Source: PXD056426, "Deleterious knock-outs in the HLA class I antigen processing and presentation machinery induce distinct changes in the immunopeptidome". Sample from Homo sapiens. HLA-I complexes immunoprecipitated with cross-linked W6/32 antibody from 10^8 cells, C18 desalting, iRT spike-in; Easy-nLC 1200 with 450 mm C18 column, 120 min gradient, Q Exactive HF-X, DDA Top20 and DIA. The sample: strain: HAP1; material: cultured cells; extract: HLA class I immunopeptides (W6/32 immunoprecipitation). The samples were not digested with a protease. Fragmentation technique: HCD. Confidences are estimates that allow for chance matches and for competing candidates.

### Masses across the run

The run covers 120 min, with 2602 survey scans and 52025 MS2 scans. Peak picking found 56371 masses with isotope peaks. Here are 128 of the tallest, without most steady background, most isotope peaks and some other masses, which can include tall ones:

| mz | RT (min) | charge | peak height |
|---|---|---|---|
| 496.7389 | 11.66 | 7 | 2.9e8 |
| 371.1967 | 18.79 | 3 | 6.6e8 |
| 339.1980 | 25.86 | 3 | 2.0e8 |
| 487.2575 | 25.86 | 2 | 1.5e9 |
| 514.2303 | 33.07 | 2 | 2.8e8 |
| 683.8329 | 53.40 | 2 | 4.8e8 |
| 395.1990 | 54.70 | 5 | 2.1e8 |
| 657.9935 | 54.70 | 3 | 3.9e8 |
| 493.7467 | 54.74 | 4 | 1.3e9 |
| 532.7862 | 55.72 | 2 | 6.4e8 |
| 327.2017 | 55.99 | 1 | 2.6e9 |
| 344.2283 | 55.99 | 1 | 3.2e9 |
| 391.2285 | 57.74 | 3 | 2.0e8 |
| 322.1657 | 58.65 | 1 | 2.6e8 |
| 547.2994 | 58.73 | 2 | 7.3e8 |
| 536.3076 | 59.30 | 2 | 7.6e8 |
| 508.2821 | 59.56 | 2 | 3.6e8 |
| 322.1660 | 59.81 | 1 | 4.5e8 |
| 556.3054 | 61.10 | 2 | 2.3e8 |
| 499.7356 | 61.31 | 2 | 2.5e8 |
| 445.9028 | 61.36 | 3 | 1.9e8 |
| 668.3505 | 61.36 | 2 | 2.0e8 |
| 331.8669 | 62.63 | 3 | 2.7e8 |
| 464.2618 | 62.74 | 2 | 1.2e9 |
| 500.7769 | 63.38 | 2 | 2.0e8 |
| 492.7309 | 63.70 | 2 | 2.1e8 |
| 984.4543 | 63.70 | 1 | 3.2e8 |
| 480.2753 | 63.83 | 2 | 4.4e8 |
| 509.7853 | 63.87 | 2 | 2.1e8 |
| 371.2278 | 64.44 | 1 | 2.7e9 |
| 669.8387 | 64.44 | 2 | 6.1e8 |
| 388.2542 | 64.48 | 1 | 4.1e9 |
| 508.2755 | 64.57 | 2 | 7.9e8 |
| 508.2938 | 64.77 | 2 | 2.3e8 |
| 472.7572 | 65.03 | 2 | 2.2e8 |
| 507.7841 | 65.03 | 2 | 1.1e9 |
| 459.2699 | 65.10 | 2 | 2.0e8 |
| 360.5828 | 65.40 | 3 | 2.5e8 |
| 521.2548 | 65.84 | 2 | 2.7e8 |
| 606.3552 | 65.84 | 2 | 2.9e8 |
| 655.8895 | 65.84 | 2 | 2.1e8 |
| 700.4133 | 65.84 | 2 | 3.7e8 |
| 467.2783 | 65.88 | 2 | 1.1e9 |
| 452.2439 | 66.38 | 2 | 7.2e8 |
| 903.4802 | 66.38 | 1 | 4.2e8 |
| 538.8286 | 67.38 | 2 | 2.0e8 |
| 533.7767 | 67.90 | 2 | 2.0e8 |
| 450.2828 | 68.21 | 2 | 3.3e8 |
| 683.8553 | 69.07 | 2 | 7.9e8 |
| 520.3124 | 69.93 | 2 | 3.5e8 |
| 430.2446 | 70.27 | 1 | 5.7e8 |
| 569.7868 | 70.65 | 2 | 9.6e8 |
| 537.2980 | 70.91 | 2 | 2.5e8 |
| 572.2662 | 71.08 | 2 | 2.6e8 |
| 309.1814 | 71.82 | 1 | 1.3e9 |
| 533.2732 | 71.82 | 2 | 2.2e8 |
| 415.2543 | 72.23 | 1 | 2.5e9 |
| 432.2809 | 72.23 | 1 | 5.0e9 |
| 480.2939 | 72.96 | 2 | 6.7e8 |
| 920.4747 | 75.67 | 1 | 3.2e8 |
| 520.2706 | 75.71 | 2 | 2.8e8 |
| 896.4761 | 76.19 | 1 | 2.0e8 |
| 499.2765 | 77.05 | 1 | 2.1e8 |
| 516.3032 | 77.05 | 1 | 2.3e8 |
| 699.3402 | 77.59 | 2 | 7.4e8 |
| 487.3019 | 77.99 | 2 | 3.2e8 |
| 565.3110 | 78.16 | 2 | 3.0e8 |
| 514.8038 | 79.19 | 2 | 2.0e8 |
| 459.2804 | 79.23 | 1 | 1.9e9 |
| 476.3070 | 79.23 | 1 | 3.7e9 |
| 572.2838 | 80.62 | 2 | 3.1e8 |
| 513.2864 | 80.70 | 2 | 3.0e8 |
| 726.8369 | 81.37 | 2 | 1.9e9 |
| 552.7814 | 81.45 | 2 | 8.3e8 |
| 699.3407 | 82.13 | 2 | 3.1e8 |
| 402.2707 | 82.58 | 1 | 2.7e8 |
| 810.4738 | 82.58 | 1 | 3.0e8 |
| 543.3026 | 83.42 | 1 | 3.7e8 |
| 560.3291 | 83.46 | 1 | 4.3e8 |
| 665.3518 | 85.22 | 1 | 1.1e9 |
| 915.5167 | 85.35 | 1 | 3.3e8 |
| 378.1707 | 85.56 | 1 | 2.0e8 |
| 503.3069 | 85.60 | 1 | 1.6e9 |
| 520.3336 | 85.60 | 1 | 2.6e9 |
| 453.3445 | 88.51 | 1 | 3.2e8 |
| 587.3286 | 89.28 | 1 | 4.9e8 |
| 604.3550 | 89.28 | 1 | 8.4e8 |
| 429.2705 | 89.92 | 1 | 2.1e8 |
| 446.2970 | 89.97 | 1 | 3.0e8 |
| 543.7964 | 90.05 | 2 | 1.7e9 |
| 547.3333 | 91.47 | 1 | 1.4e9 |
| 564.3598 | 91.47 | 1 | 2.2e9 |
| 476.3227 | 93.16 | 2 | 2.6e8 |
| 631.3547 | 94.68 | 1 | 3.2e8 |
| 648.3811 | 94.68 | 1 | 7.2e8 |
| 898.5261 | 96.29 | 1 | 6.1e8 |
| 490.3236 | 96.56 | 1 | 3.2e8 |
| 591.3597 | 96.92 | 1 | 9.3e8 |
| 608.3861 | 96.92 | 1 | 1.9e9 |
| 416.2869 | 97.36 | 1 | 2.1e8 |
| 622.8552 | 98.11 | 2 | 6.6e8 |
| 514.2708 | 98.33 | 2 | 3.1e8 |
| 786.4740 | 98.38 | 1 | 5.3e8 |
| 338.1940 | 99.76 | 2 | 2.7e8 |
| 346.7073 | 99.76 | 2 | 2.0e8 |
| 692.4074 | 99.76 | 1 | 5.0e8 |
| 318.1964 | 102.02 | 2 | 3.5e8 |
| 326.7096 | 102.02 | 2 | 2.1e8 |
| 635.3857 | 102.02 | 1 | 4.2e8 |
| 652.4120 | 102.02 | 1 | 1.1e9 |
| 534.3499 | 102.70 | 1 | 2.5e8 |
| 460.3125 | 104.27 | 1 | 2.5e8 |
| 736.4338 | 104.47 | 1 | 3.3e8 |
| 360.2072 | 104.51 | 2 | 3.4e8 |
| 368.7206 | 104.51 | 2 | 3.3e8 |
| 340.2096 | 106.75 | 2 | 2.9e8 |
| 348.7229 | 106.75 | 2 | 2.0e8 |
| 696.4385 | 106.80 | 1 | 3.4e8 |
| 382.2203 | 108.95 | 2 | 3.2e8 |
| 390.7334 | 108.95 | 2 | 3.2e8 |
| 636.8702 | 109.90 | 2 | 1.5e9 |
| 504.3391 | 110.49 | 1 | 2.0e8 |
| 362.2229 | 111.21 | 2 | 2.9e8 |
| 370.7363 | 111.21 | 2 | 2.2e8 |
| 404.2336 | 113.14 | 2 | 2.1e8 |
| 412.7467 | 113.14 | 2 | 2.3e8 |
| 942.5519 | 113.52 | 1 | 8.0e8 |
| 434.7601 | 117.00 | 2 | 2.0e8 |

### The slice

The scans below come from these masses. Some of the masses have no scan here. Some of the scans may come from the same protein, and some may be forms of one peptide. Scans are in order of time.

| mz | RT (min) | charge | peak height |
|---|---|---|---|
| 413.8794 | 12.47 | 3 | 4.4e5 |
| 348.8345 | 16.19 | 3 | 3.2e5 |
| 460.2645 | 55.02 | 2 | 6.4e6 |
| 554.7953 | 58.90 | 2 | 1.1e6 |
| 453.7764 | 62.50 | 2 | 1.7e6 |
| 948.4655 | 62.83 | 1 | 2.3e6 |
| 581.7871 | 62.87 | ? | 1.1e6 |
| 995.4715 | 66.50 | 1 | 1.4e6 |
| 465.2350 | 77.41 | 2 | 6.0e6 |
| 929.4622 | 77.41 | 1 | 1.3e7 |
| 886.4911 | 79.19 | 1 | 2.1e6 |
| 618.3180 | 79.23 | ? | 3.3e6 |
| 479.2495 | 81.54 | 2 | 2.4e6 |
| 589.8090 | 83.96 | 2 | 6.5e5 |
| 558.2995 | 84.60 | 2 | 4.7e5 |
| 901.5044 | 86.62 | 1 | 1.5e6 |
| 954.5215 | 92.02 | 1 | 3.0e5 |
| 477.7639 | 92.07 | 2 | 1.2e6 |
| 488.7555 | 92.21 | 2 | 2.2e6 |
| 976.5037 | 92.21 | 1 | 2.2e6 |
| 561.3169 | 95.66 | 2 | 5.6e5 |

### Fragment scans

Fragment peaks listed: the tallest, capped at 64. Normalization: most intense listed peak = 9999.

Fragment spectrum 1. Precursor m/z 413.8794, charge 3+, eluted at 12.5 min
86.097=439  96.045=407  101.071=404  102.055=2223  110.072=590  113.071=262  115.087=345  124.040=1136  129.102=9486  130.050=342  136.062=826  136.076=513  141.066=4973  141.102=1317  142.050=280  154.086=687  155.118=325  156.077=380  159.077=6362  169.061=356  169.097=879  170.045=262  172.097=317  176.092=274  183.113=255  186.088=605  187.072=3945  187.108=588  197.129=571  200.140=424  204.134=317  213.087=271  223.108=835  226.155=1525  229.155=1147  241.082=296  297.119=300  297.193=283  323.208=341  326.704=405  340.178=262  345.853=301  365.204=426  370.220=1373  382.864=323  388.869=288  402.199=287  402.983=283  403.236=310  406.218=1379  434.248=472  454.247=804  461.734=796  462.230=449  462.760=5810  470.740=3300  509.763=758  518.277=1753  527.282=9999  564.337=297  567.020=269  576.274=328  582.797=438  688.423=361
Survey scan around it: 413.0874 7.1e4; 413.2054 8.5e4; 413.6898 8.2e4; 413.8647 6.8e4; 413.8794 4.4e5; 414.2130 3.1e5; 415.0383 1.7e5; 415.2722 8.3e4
Candidates: {"GEEGQSAHRRL": "very strong"}
Source protein: Rho family-interacting cell polarization regulator 1 (RIPOR1, Q6ZS17)
Fragment ions: 86.097 is imm. L/I, 101.071 is imm. Q, 102.055 is imm. E, 110.072 is imm. H, 159.077 is a2, 169.061 is b2-H2O, 186.088 is GQ internal, 187.072 is b2, 326.704 is y5++, 365.204 is AHR internal, 370.220 is y6++, 434.248 is y7++, 454.247 is y8-NH3++, 462.760 is y8++, 518.277 is y9-H2O++, 527.282 is y9++, 564.337 is y4-NH3, 582.797 is y10-H2O++

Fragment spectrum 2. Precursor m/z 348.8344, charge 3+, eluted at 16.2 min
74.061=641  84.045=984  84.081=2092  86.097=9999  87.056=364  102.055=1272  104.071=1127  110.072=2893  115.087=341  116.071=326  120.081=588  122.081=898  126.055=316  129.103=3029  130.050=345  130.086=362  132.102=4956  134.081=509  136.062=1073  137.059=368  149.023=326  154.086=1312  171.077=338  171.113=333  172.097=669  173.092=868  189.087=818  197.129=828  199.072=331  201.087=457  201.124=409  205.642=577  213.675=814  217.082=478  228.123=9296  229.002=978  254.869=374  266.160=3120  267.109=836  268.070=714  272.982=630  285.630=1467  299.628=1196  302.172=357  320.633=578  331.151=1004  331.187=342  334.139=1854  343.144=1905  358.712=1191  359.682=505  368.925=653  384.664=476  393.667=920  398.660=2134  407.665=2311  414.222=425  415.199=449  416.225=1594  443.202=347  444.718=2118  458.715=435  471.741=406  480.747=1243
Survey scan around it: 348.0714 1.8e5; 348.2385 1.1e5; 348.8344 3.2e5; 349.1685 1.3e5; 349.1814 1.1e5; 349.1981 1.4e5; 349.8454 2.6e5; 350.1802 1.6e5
Candidates: {"HEHGHSEVL": "very strong"}
Source protein: Zinc finger and SCAN domain-containing protein 31 (ZSCAN31, Q96LW9)
Fragment ions: 84.045 is imm. E-H2O, 86.097 is imm. L/I, 102.055 is imm. E, 110.072 is imm. H, 132.102 is y1, 267.109 is b2, 299.628 is b5++, 334.139 is b6-H2O++, 343.144 is b6++, 398.660 is b7-H2O++, 407.665 is b7++

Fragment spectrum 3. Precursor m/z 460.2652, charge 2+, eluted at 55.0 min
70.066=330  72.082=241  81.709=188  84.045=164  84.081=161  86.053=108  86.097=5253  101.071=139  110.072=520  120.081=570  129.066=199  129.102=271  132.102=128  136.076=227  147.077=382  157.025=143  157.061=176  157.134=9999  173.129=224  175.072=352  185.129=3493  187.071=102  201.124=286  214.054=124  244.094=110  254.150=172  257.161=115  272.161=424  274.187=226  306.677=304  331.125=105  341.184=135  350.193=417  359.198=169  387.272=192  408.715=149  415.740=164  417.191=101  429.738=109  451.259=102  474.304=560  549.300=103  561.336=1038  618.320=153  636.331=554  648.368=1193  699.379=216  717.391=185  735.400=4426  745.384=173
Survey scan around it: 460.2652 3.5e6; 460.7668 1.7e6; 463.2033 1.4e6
Candidates: {"ALSSSSIRV": "very strong"}
Source protein: NudC domain-containing protein 3 (NUDCD3, Q8IVD9)
Fragment ions: 72.082 is imm. V, 86.097 is imm. L/I, 147.077 is SS-CO internal, 157.061 is SS-H2O internal, 157.134 is a2, 173.129 is LS-CO internal, 175.072 is SS internal, 185.129 is b2, 201.124 is LS internal, 254.150 is b3-H2O, 257.161 is y2-NH3, 272.161 is b3, 274.187 is y2, 341.184 is b4-H2O, 387.272 is y3, 415.740 is y8-H2O++, 451.259 is parent-H2O++, 474.304 is y4, 561.336 is y5, 648.368 is y6, 717.391 is y7-H2O, 735.400 is y7

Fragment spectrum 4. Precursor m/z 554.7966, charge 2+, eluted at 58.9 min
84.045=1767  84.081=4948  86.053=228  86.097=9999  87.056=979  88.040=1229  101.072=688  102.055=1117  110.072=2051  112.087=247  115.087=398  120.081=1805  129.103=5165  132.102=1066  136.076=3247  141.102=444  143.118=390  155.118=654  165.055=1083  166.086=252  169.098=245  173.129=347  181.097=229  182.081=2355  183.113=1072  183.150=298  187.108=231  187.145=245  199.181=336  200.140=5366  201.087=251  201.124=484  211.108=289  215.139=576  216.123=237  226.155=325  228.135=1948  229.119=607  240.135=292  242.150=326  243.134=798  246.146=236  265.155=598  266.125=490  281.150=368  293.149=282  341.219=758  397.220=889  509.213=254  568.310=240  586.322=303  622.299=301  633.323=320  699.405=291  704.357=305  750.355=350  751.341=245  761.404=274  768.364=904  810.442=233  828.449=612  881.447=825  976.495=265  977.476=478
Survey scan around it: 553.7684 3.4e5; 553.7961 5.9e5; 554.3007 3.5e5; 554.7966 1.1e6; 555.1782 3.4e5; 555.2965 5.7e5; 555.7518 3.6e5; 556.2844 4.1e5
Candidates: {"NLLNEQHQI": "moderate"}
Source protein: YY1-associated protein 1 (YY1AP1, Q9H869), if the peptide is right
Fragment ions: 84.045 is imm. E-H2O, 86.097 is imm. L/I, 87.056 is a1, 101.072 is imm. Q, 102.055 is imm. E, 110.072 is imm. H, 132.102 is y1, 200.140 is a2, 211.108 is b2-NH3, 228.135 is b2, 242.150 is y2-H2O, 243.134 is y2-NH3, 266.125 is QH internal, 341.219 is b3, 397.220 is y3, 509.213 is NEQH internal, 750.355 is y6-H2O, 751.341 is y6-NH3, 768.364 is y6, 881.447 is y7, 977.476 is b8

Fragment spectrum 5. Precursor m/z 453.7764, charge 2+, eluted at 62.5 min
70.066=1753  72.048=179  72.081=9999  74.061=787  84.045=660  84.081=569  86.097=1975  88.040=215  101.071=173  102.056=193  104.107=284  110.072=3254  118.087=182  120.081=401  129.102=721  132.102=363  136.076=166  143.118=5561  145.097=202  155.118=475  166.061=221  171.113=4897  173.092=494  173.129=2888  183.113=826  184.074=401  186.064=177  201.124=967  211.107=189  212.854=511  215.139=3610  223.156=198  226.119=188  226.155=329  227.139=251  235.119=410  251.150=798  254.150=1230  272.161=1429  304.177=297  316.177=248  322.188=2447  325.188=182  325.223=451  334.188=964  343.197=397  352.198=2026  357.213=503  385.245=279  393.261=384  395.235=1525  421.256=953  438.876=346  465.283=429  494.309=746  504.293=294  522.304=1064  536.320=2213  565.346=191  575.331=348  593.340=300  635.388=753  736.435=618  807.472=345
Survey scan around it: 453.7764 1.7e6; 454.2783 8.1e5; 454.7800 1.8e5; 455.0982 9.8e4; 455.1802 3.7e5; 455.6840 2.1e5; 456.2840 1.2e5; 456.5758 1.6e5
Candidates: {"SLLHALGPV": "very strong"}
Source protein: Uncharacterized protein KIAA0232 (KIAA0232, Q92628)
Fragment ions: 70.066 is imm. P, 72.081 is imm. V, 86.097 is imm. L/I, 110.072 is imm. H, 118.087 is y1, 143.118 is LG-CO internal, 171.113 is LG internal, 173.129 is a2, 183.113 is b2-H2O, 201.124 is b2, 215.139 is y2, 223.156 is LH-CO internal, 251.150 is LH internal, 254.150 is y3-H2O, 272.161 is y3, 322.188 is LHA internal, 385.245 is y4, 395.235 is b8++, 494.309 is a5, 504.293 is b5-H2O, 522.304 is b5, 593.340 is y6, 635.388 is b6

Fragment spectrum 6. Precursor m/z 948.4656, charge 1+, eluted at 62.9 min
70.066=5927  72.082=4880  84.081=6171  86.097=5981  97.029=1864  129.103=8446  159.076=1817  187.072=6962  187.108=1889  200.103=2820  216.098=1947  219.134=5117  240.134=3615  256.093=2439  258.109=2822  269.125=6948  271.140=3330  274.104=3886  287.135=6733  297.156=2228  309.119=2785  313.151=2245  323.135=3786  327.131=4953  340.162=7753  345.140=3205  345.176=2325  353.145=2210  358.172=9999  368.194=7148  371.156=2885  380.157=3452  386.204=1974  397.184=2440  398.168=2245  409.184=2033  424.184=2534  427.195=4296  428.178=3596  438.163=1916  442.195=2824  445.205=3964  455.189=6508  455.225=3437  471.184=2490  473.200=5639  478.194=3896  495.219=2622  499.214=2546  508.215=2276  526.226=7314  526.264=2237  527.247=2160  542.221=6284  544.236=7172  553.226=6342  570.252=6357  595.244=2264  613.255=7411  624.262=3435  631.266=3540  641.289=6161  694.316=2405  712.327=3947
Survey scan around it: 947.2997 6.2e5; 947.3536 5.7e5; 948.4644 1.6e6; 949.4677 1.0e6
Candidates: {"GESAGAASVSL": "very strong"}
Source protein: Cholinesterase (BCHE, P06276)
Fragment ions: 72.082 is imm. V, 86.097 is imm. L/I, 159.076 is a2, 187.072 is b2, 200.103 is AGA internal, 216.098 is SAG internal, 219.134 is y2, 271.140 is AGAA internal, 274.104 is b3, 287.135 is SAGA internal, 345.140 is b4, 345.176 is ASVS internal, 445.205 is a6, 455.189 is b6-H2O, 473.200 is b6, 526.226 is b7-H2O, 544.236 is b7, 613.255 is b8-H2O, 631.266 is b8, 712.327 is b9-H2O

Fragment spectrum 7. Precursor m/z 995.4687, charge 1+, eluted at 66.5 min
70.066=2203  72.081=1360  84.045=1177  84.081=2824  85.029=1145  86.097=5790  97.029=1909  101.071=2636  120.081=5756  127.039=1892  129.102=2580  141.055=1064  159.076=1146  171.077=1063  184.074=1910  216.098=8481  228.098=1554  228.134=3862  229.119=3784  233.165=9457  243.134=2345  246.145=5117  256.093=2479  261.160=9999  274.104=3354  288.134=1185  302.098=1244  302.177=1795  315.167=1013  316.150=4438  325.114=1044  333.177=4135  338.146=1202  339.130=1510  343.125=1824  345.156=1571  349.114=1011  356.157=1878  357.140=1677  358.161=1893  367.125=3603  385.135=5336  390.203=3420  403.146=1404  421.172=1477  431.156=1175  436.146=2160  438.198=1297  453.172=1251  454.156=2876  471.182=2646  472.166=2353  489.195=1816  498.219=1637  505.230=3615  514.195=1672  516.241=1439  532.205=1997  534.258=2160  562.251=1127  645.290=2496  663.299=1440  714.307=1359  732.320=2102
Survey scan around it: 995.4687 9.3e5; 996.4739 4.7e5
Candidates: {"FLEDGTSQV": "very strong"}
Source protein: MAP7 domain-containing protein 3 (MAP7D3, Q8IWC1)
Fragment ions: 72.081 is imm. V, 84.045 is imm. E-H2O, 86.097 is imm. L/I, 101.071 is imm. Q, 120.081 is imm. F, 228.134 is y2-H2O, 233.165 is a2, 246.145 is y2, 256.093 is DGT-H2O internal, 261.160 is b2, 274.104 is DGT internal, 302.098 is EDG internal, 315.167 is y3-H2O, 333.177 is y3, 358.161 is LED internal, 390.203 is b3, 403.146 is EDGT internal, 505.230 is b4, 534.258 is a5, 562.251 is b5, 645.290 is b6-H2O, 663.299 is b6, 732.320 is b7-H2O

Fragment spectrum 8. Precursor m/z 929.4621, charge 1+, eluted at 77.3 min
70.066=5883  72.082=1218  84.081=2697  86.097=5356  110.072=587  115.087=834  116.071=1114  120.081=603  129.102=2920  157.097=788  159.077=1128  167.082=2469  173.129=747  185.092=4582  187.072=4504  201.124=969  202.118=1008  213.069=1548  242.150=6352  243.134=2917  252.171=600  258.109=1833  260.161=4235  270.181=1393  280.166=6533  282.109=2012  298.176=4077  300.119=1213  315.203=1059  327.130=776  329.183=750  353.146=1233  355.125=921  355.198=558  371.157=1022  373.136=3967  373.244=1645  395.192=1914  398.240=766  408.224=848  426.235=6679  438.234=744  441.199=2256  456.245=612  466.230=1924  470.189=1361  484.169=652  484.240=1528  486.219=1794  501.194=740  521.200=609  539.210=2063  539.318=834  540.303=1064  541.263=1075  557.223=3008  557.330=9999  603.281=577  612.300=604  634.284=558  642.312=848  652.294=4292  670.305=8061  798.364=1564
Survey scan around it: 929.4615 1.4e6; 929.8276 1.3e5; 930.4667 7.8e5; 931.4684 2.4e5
Candidates: {"GEADPSIQL": "very strong"}
Source protein: HEAT repeat-containing protein 6 (HEATR6, Q6AI08)
Fragment ions: 70.066 is imm. P, 86.097 is imm. L/I, 157.097 is PS-CO internal, 159.077 is a2, 167.082 is PS-H2O internal, 173.129 is SI-CO internal, 185.092 is PS internal, 187.072 is b2, 201.124 is SI internal, 242.150 is y2-H2O, 258.109 is b3, 260.161 is y2, 280.166 is PSI-H2O internal, 282.109 is DPS-H2O internal, 298.176 is PSI internal, 300.119 is DPS internal, 329.183 is SIQ internal, 355.125 is b4-H2O, 371.157 is ADPS internal, 373.136 is b4, 373.244 is y3, 426.235 is PSIQ internal, 470.189 is b5, 539.210 is b6-H2O, 539.318 is y5-H2O, 540.303 is y5-NH3, 557.223 is b6, 557.330 is y5, 642.312 is a7, 652.294 is b7-H2O, 670.305 is b7, 798.364 is b8

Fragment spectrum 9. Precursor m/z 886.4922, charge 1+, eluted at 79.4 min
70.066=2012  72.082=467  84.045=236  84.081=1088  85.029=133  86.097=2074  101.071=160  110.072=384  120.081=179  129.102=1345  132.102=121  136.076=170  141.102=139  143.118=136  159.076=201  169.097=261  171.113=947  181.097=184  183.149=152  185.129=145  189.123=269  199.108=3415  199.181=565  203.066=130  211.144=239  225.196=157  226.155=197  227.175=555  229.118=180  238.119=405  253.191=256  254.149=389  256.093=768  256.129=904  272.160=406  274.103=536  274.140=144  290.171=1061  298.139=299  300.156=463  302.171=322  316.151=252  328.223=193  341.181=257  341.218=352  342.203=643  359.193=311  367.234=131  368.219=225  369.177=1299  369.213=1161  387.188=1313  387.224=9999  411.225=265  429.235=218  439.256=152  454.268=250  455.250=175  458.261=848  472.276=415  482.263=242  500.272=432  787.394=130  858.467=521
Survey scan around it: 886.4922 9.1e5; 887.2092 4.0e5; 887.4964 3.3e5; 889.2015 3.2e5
Candidates: {"ILDSAPTGI": "very strong"}
Source protein: E3 ubiquitin-protein ligase MIB1 (MIB1, Q86YT6)
Fragment ions: 70.066 is imm. P, 86.097 is imm. L/I, 132.102 is y1, 141.102 is AP-CO internal, 159.076 is SA internal, 169.097 is AP internal, 171.113 is y2-H2O, 181.097 is PT-H2O internal, 189.123 is y2, 199.108 is PT internal, 199.181 is a2, 203.066 is DS internal, 227.175 is b2, 229.118 is LD internal, 238.119 is SAP-H2O internal, 256.093 is DSA-H2O internal, 256.129 is SAP internal, 272.160 is y3-H2O, 274.103 is DSA internal, 290.171 is y3, 298.139 is LDS-H2O internal, 316.151 is LDS internal, 342.203 is b3, 369.213 is y4-H2O, 387.188 is LDSA internal, 387.224 is y4, 411.225 is b4-H2O, 429.235 is b4, 458.261 is y5, 472.276 is a5, 482.263 is b5-H2O, 500.272 is b5

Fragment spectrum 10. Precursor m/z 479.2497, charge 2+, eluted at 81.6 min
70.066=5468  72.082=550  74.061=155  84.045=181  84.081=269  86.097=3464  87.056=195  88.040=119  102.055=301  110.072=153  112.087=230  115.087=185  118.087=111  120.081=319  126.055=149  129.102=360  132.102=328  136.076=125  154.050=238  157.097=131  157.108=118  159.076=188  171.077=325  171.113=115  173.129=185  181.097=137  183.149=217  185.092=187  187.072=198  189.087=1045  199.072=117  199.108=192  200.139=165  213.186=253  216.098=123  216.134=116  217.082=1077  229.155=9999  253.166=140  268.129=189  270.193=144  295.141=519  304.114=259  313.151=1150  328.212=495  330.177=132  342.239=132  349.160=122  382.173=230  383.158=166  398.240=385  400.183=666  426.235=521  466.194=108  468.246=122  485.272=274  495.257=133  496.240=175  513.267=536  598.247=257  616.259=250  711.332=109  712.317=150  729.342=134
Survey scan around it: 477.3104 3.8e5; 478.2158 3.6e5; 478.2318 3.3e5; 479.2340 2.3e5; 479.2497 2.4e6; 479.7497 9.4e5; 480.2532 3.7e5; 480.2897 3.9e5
Candidates: {"SESPTNIPL": "moderate"}
Source protein: Pleckstrin homology domain-containing family G member 2 (PLEKHG2, Q9H7P9), if the peptide is right
Fragment ions: 70.066 is imm. P, 74.061 is imm. T, 84.045 is imm. E-H2O, 86.097 is imm. L/I, 87.056 is imm. N, 102.055 is imm. E, 132.102 is y1, 157.097 is SP-CO internal, 171.113 is PT-CO internal, 181.097 is PT-H2O internal, 185.092 is SP internal, 189.087 is a2, 199.072 is b2-H2O, 199.108 is PT internal, 216.098 is TN internal, 217.082 is b2, 229.155 is y2, 295.141 is PTN-H2O internal, 304.114 is b3, 313.151 is PTN internal, 342.239 is y3, 383.158 is b4-H2O, 400.183 is SPTN internal, 426.235 is PTNI internal, 598.247 is b6-H2O, 616.259 is b6, 711.332 is b7-H2O, 712.317 is b7-NH3, 729.342 is b7

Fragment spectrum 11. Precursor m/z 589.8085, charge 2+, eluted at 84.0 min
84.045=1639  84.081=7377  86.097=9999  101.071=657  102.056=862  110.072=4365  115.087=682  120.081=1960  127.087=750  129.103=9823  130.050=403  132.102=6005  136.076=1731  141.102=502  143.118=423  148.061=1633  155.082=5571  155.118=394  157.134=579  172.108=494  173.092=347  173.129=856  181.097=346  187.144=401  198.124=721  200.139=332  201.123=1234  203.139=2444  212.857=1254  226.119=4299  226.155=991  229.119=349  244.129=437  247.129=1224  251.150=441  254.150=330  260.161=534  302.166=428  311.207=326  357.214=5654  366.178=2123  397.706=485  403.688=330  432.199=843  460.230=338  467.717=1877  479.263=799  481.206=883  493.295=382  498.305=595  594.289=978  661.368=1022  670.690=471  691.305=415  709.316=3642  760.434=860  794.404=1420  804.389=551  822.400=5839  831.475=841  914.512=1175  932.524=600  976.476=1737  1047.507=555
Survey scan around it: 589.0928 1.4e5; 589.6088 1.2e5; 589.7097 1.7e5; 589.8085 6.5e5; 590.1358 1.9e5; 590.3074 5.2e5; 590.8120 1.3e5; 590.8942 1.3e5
Candidates: {"VEHLDDLPGAL": "very strong"}
Source protein: Hemoglobin subunit alpha (HBA, P01966, Bos taurus) (or a close relative), a common contaminant
Fragment ions: 84.045 is imm. E-H2O, 86.097 is imm. L/I, 102.056 is imm. E, 110.072 is imm. H, 127.087 is PG-CO internal, 132.102 is y1, 155.082 is PG internal, 201.123 is a2, 203.139 is y2, 226.119 is PGA internal, 229.119 is b2, 251.150 is HL internal, 260.161 is y3, 357.214 is y4, 366.178 is b3, 460.230 is b8++, 479.263 is b4, 481.206 is HLDD internal, 594.289 is b5, 691.305 is b6-H2O, 709.316 is b6, 794.404 is a7, 804.389 is b7-H2O, 822.400 is b7, 976.476 is b9, 1047.507 is b10

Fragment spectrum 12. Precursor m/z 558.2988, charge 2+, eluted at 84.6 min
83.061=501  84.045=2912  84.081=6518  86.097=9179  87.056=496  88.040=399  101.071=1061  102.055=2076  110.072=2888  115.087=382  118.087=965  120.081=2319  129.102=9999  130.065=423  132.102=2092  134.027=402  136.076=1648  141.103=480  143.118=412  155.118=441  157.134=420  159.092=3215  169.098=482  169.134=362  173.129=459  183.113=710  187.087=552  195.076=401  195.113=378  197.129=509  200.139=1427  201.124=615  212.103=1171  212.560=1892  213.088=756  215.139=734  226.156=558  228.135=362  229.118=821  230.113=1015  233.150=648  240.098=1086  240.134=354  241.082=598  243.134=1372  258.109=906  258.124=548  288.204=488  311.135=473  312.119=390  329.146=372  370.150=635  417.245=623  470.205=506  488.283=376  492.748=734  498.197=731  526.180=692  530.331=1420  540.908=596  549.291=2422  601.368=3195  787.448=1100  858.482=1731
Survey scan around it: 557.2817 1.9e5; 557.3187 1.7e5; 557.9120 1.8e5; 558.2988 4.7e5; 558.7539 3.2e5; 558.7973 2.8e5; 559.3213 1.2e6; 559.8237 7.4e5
Candidates: {"QEAWALERL": "very strong"}
Source protein: Rho family-interacting cell polarization regulator 1 (RIPOR1, Q6ZS17)
Fragment ions: 84.045 is imm. E-H2O, 86.097 is imm. L/I, 101.071 is a1, 102.055 is imm. E, 132.102 is y1, 159.092 is imm. W, 230.113 is a2, 240.098 is b2-H2O, 241.082 is b2-NH3, 258.109 is b2, 288.204 is y2, 311.135 is b3-H2O, 312.119 is b3-NH3, 329.146 is b3, 417.245 is y3, 492.748 is b8++, 498.197 is b4-NH3, 530.331 is y4, 549.291 is parent-H2O++, 601.368 is y5, 787.448 is y6, 858.482 is y7

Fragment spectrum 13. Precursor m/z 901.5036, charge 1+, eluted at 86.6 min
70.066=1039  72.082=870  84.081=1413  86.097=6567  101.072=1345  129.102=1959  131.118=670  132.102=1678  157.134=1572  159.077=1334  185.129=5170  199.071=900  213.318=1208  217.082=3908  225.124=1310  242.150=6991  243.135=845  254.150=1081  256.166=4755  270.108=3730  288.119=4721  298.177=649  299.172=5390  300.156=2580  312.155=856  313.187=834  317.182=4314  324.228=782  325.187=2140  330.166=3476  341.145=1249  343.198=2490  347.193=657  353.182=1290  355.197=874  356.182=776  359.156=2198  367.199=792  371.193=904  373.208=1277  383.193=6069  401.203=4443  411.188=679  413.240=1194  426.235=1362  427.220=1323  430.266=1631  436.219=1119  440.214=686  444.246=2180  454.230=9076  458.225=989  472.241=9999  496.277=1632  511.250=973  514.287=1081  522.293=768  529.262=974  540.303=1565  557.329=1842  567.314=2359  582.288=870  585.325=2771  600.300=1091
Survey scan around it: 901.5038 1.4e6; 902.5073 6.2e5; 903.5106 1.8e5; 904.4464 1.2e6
Candidates: {"DTLAAIQGL": "strong"}
Fragment ions: 86.097 is imm. L/I, 101.072 is imm. Q, 132.102 is y1, 157.134 is LA-CO internal, 185.129 is LA internal, 217.082 is b2, 242.150 is IQ internal, 256.166 is LAA internal, 299.172 is y3-H2O, 313.187 is AIQ internal, 317.182 is y3, 330.166 is b3, 373.208 is a4, 383.193 is b4-H2O, 401.203 is b4, 413.240 is y4-NH3, 430.266 is y4, 444.246 is a5, 454.230 is b5-H2O, 472.241 is b5, 557.329 is a6, 567.314 is b6-H2O, 585.325 is b6

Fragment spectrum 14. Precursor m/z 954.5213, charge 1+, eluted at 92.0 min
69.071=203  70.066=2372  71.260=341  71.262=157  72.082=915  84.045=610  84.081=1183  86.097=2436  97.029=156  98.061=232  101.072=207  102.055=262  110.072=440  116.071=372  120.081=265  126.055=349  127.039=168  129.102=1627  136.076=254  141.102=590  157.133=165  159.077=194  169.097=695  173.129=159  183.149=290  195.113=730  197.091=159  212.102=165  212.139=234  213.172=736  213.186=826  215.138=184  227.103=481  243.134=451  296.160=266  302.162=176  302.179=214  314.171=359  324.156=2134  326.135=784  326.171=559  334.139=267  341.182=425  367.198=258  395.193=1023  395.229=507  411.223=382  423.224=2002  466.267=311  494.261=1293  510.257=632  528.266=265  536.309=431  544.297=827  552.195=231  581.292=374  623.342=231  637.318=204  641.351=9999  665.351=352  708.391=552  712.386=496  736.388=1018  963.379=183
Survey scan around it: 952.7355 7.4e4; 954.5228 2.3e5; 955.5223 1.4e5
Candidates: {"LEAPPEVSL": "very strong"}
Source protein: MAP7 domain-containing protein 3 (MAP7D3, Q8IWC1)
Fragment ions: 70.066 is imm. P, 72.082 is imm. V, 84.045 is imm. E-H2O, 86.097 is imm. L/I, 102.055 is imm. E, 141.102 is AP-CO internal, 169.097 is AP internal, 195.113 is PP internal, 215.138 is a2, 227.103 is PE internal, 243.134 is b2, 314.171 is b3, 324.156 is PPE internal, 326.171 is PEV internal, 395.193 is EAPP internal, 411.223 is b4, 423.224 is PPEV internal, 510.257 is PPEVS internal, 544.297 is y5, 623.342 is y6-H2O, 637.318 is b6, 641.351 is y6, 708.391 is a7, 712.386 is y7, 736.388 is b7

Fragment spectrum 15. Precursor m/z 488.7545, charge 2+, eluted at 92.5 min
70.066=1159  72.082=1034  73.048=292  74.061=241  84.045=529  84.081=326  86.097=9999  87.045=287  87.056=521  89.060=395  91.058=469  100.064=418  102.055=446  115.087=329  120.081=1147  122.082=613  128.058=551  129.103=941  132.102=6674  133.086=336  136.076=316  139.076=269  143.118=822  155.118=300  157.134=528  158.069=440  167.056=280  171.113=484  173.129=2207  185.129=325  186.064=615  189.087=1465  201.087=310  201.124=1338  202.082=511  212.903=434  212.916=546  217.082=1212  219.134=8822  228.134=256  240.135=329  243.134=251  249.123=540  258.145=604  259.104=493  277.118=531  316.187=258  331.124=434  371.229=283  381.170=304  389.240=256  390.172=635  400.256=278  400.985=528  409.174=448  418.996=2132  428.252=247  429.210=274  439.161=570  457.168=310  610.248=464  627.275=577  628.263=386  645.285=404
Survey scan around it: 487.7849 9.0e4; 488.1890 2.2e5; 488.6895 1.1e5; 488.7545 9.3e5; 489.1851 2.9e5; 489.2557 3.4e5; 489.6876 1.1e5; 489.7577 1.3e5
Candidates: {"SENSGLGISL": "very strong"}
Source protein: Multiple PDZ domain protein (MPDZ, O75970)
Fragment ions: 84.045 is imm. E-H2O, 86.097 is imm. L/I, 87.056 is imm. N, 102.055 is imm. E, 132.102 is y1, 143.118 is GL-CO internal, 171.113 is GL internal, 189.087 is a2, 201.124 is y2-H2O, 202.082 is NS internal, 217.082 is b2, 219.134 is y2, 228.134 is GLG internal, 240.135 is SGL-H2O internal, 258.145 is SGL internal, 259.104 is NSG internal, 331.124 is b3, 371.229 is y4-H2O, 389.240 is y4, 457.168 is b5-H2O, 627.275 is b7-H2O, 628.263 is b7-NH3, 645.285 is b7

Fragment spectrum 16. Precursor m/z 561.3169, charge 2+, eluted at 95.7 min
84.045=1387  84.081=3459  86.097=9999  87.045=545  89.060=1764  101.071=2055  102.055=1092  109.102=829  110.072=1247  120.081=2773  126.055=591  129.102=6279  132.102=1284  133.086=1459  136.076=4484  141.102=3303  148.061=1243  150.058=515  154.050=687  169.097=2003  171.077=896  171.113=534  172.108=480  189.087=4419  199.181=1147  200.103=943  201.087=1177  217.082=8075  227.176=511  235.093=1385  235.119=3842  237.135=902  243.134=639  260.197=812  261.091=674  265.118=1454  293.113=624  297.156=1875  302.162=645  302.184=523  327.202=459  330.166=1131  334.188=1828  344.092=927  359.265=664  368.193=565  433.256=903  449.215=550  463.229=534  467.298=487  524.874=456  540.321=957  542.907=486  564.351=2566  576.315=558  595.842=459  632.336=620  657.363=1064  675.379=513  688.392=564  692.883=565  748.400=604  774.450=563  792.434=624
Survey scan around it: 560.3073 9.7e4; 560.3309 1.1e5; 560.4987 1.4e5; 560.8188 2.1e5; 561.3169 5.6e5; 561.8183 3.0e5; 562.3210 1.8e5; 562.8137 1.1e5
Candidates: {"SEILDPHVVL": "very strong"}
Source protein: Nuclear pore complex protein Nup88 (NUP88, Q99567)
Fragment ions: 84.045 is imm. E-H2O, 86.097 is imm. L/I, 102.055 is imm. E, 110.072 is imm. H, 132.102 is y1, 189.087 is a2, 217.082 is b2, 330.166 is b3, 334.188 is PHV internal, 433.256 is PHVV internal, 449.215 is DPHV internal, 463.229 is LDPH internal, 467.298 is y4, 564.351 is y5, 774.450 is y7-H2O

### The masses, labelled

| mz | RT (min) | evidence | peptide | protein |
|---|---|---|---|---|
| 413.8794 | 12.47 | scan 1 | GEEGQSAHRRL | RIPOR1 |
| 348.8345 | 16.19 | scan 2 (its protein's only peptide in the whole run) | HEHGHSEVL | ZSCAN31 (rests on one peptide) |
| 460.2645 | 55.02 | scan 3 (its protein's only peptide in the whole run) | ALSSSSIRV | NUDCD3 (rests on one peptide) |
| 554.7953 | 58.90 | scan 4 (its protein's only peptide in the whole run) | NLLNEQHQI (uncertain) | YY1AP1, if the peptide is right (rests on one peptide) |
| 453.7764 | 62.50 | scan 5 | SLLHALGPV | KIAA0232 |
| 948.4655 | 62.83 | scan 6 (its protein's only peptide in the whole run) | GESAGAASVSL | BCHE (rests on one peptide) |
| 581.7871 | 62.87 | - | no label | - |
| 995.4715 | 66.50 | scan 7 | FLEDGTSQV | MAP7D3 |
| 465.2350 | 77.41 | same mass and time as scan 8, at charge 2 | GEADPSIQL | HEATR6 |
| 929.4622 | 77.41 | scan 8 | GEADPSIQL | HEATR6 |
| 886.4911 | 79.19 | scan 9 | ILDSAPTGI | MIB1 |
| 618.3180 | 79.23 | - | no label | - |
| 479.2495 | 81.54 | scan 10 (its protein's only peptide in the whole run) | SESPTNIPL (uncertain) | PLEKHG2, if the peptide is right (rests on one peptide) |
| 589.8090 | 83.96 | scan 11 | VEHLDDLPGAL | HBA of Bos taurus (or a close relative), a contaminant |
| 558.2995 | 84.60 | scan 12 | QEAWALERL | RIPOR1 |
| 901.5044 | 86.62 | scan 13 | DTLAAIQGL | - |
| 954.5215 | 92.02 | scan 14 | LEAPPEVSL | MAP7D3 |
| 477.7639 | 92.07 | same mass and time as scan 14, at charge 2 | LEAPPEVSL | MAP7D3 |
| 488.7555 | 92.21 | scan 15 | SENSGLGISL | MPDZ |
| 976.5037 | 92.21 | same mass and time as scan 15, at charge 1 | SENSGLGISL | MPDZ |
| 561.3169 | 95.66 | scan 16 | SEILDPHVVL | NUP88 |

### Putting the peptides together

- Scans 1 and 12: 2 peptides of Rho family-interacting cell polarization regulator 1 (RIPOR1, Q6ZS17). These scans cover residues 926-934 and 1192-1202 of its 1223 residues.
- Scans 7 and 14: 2 peptides of MAP7 domain-containing protein 3 (MAP7D3, Q8IWC1). These scans cover residues 390-398 and 790-798 of its 876 residues.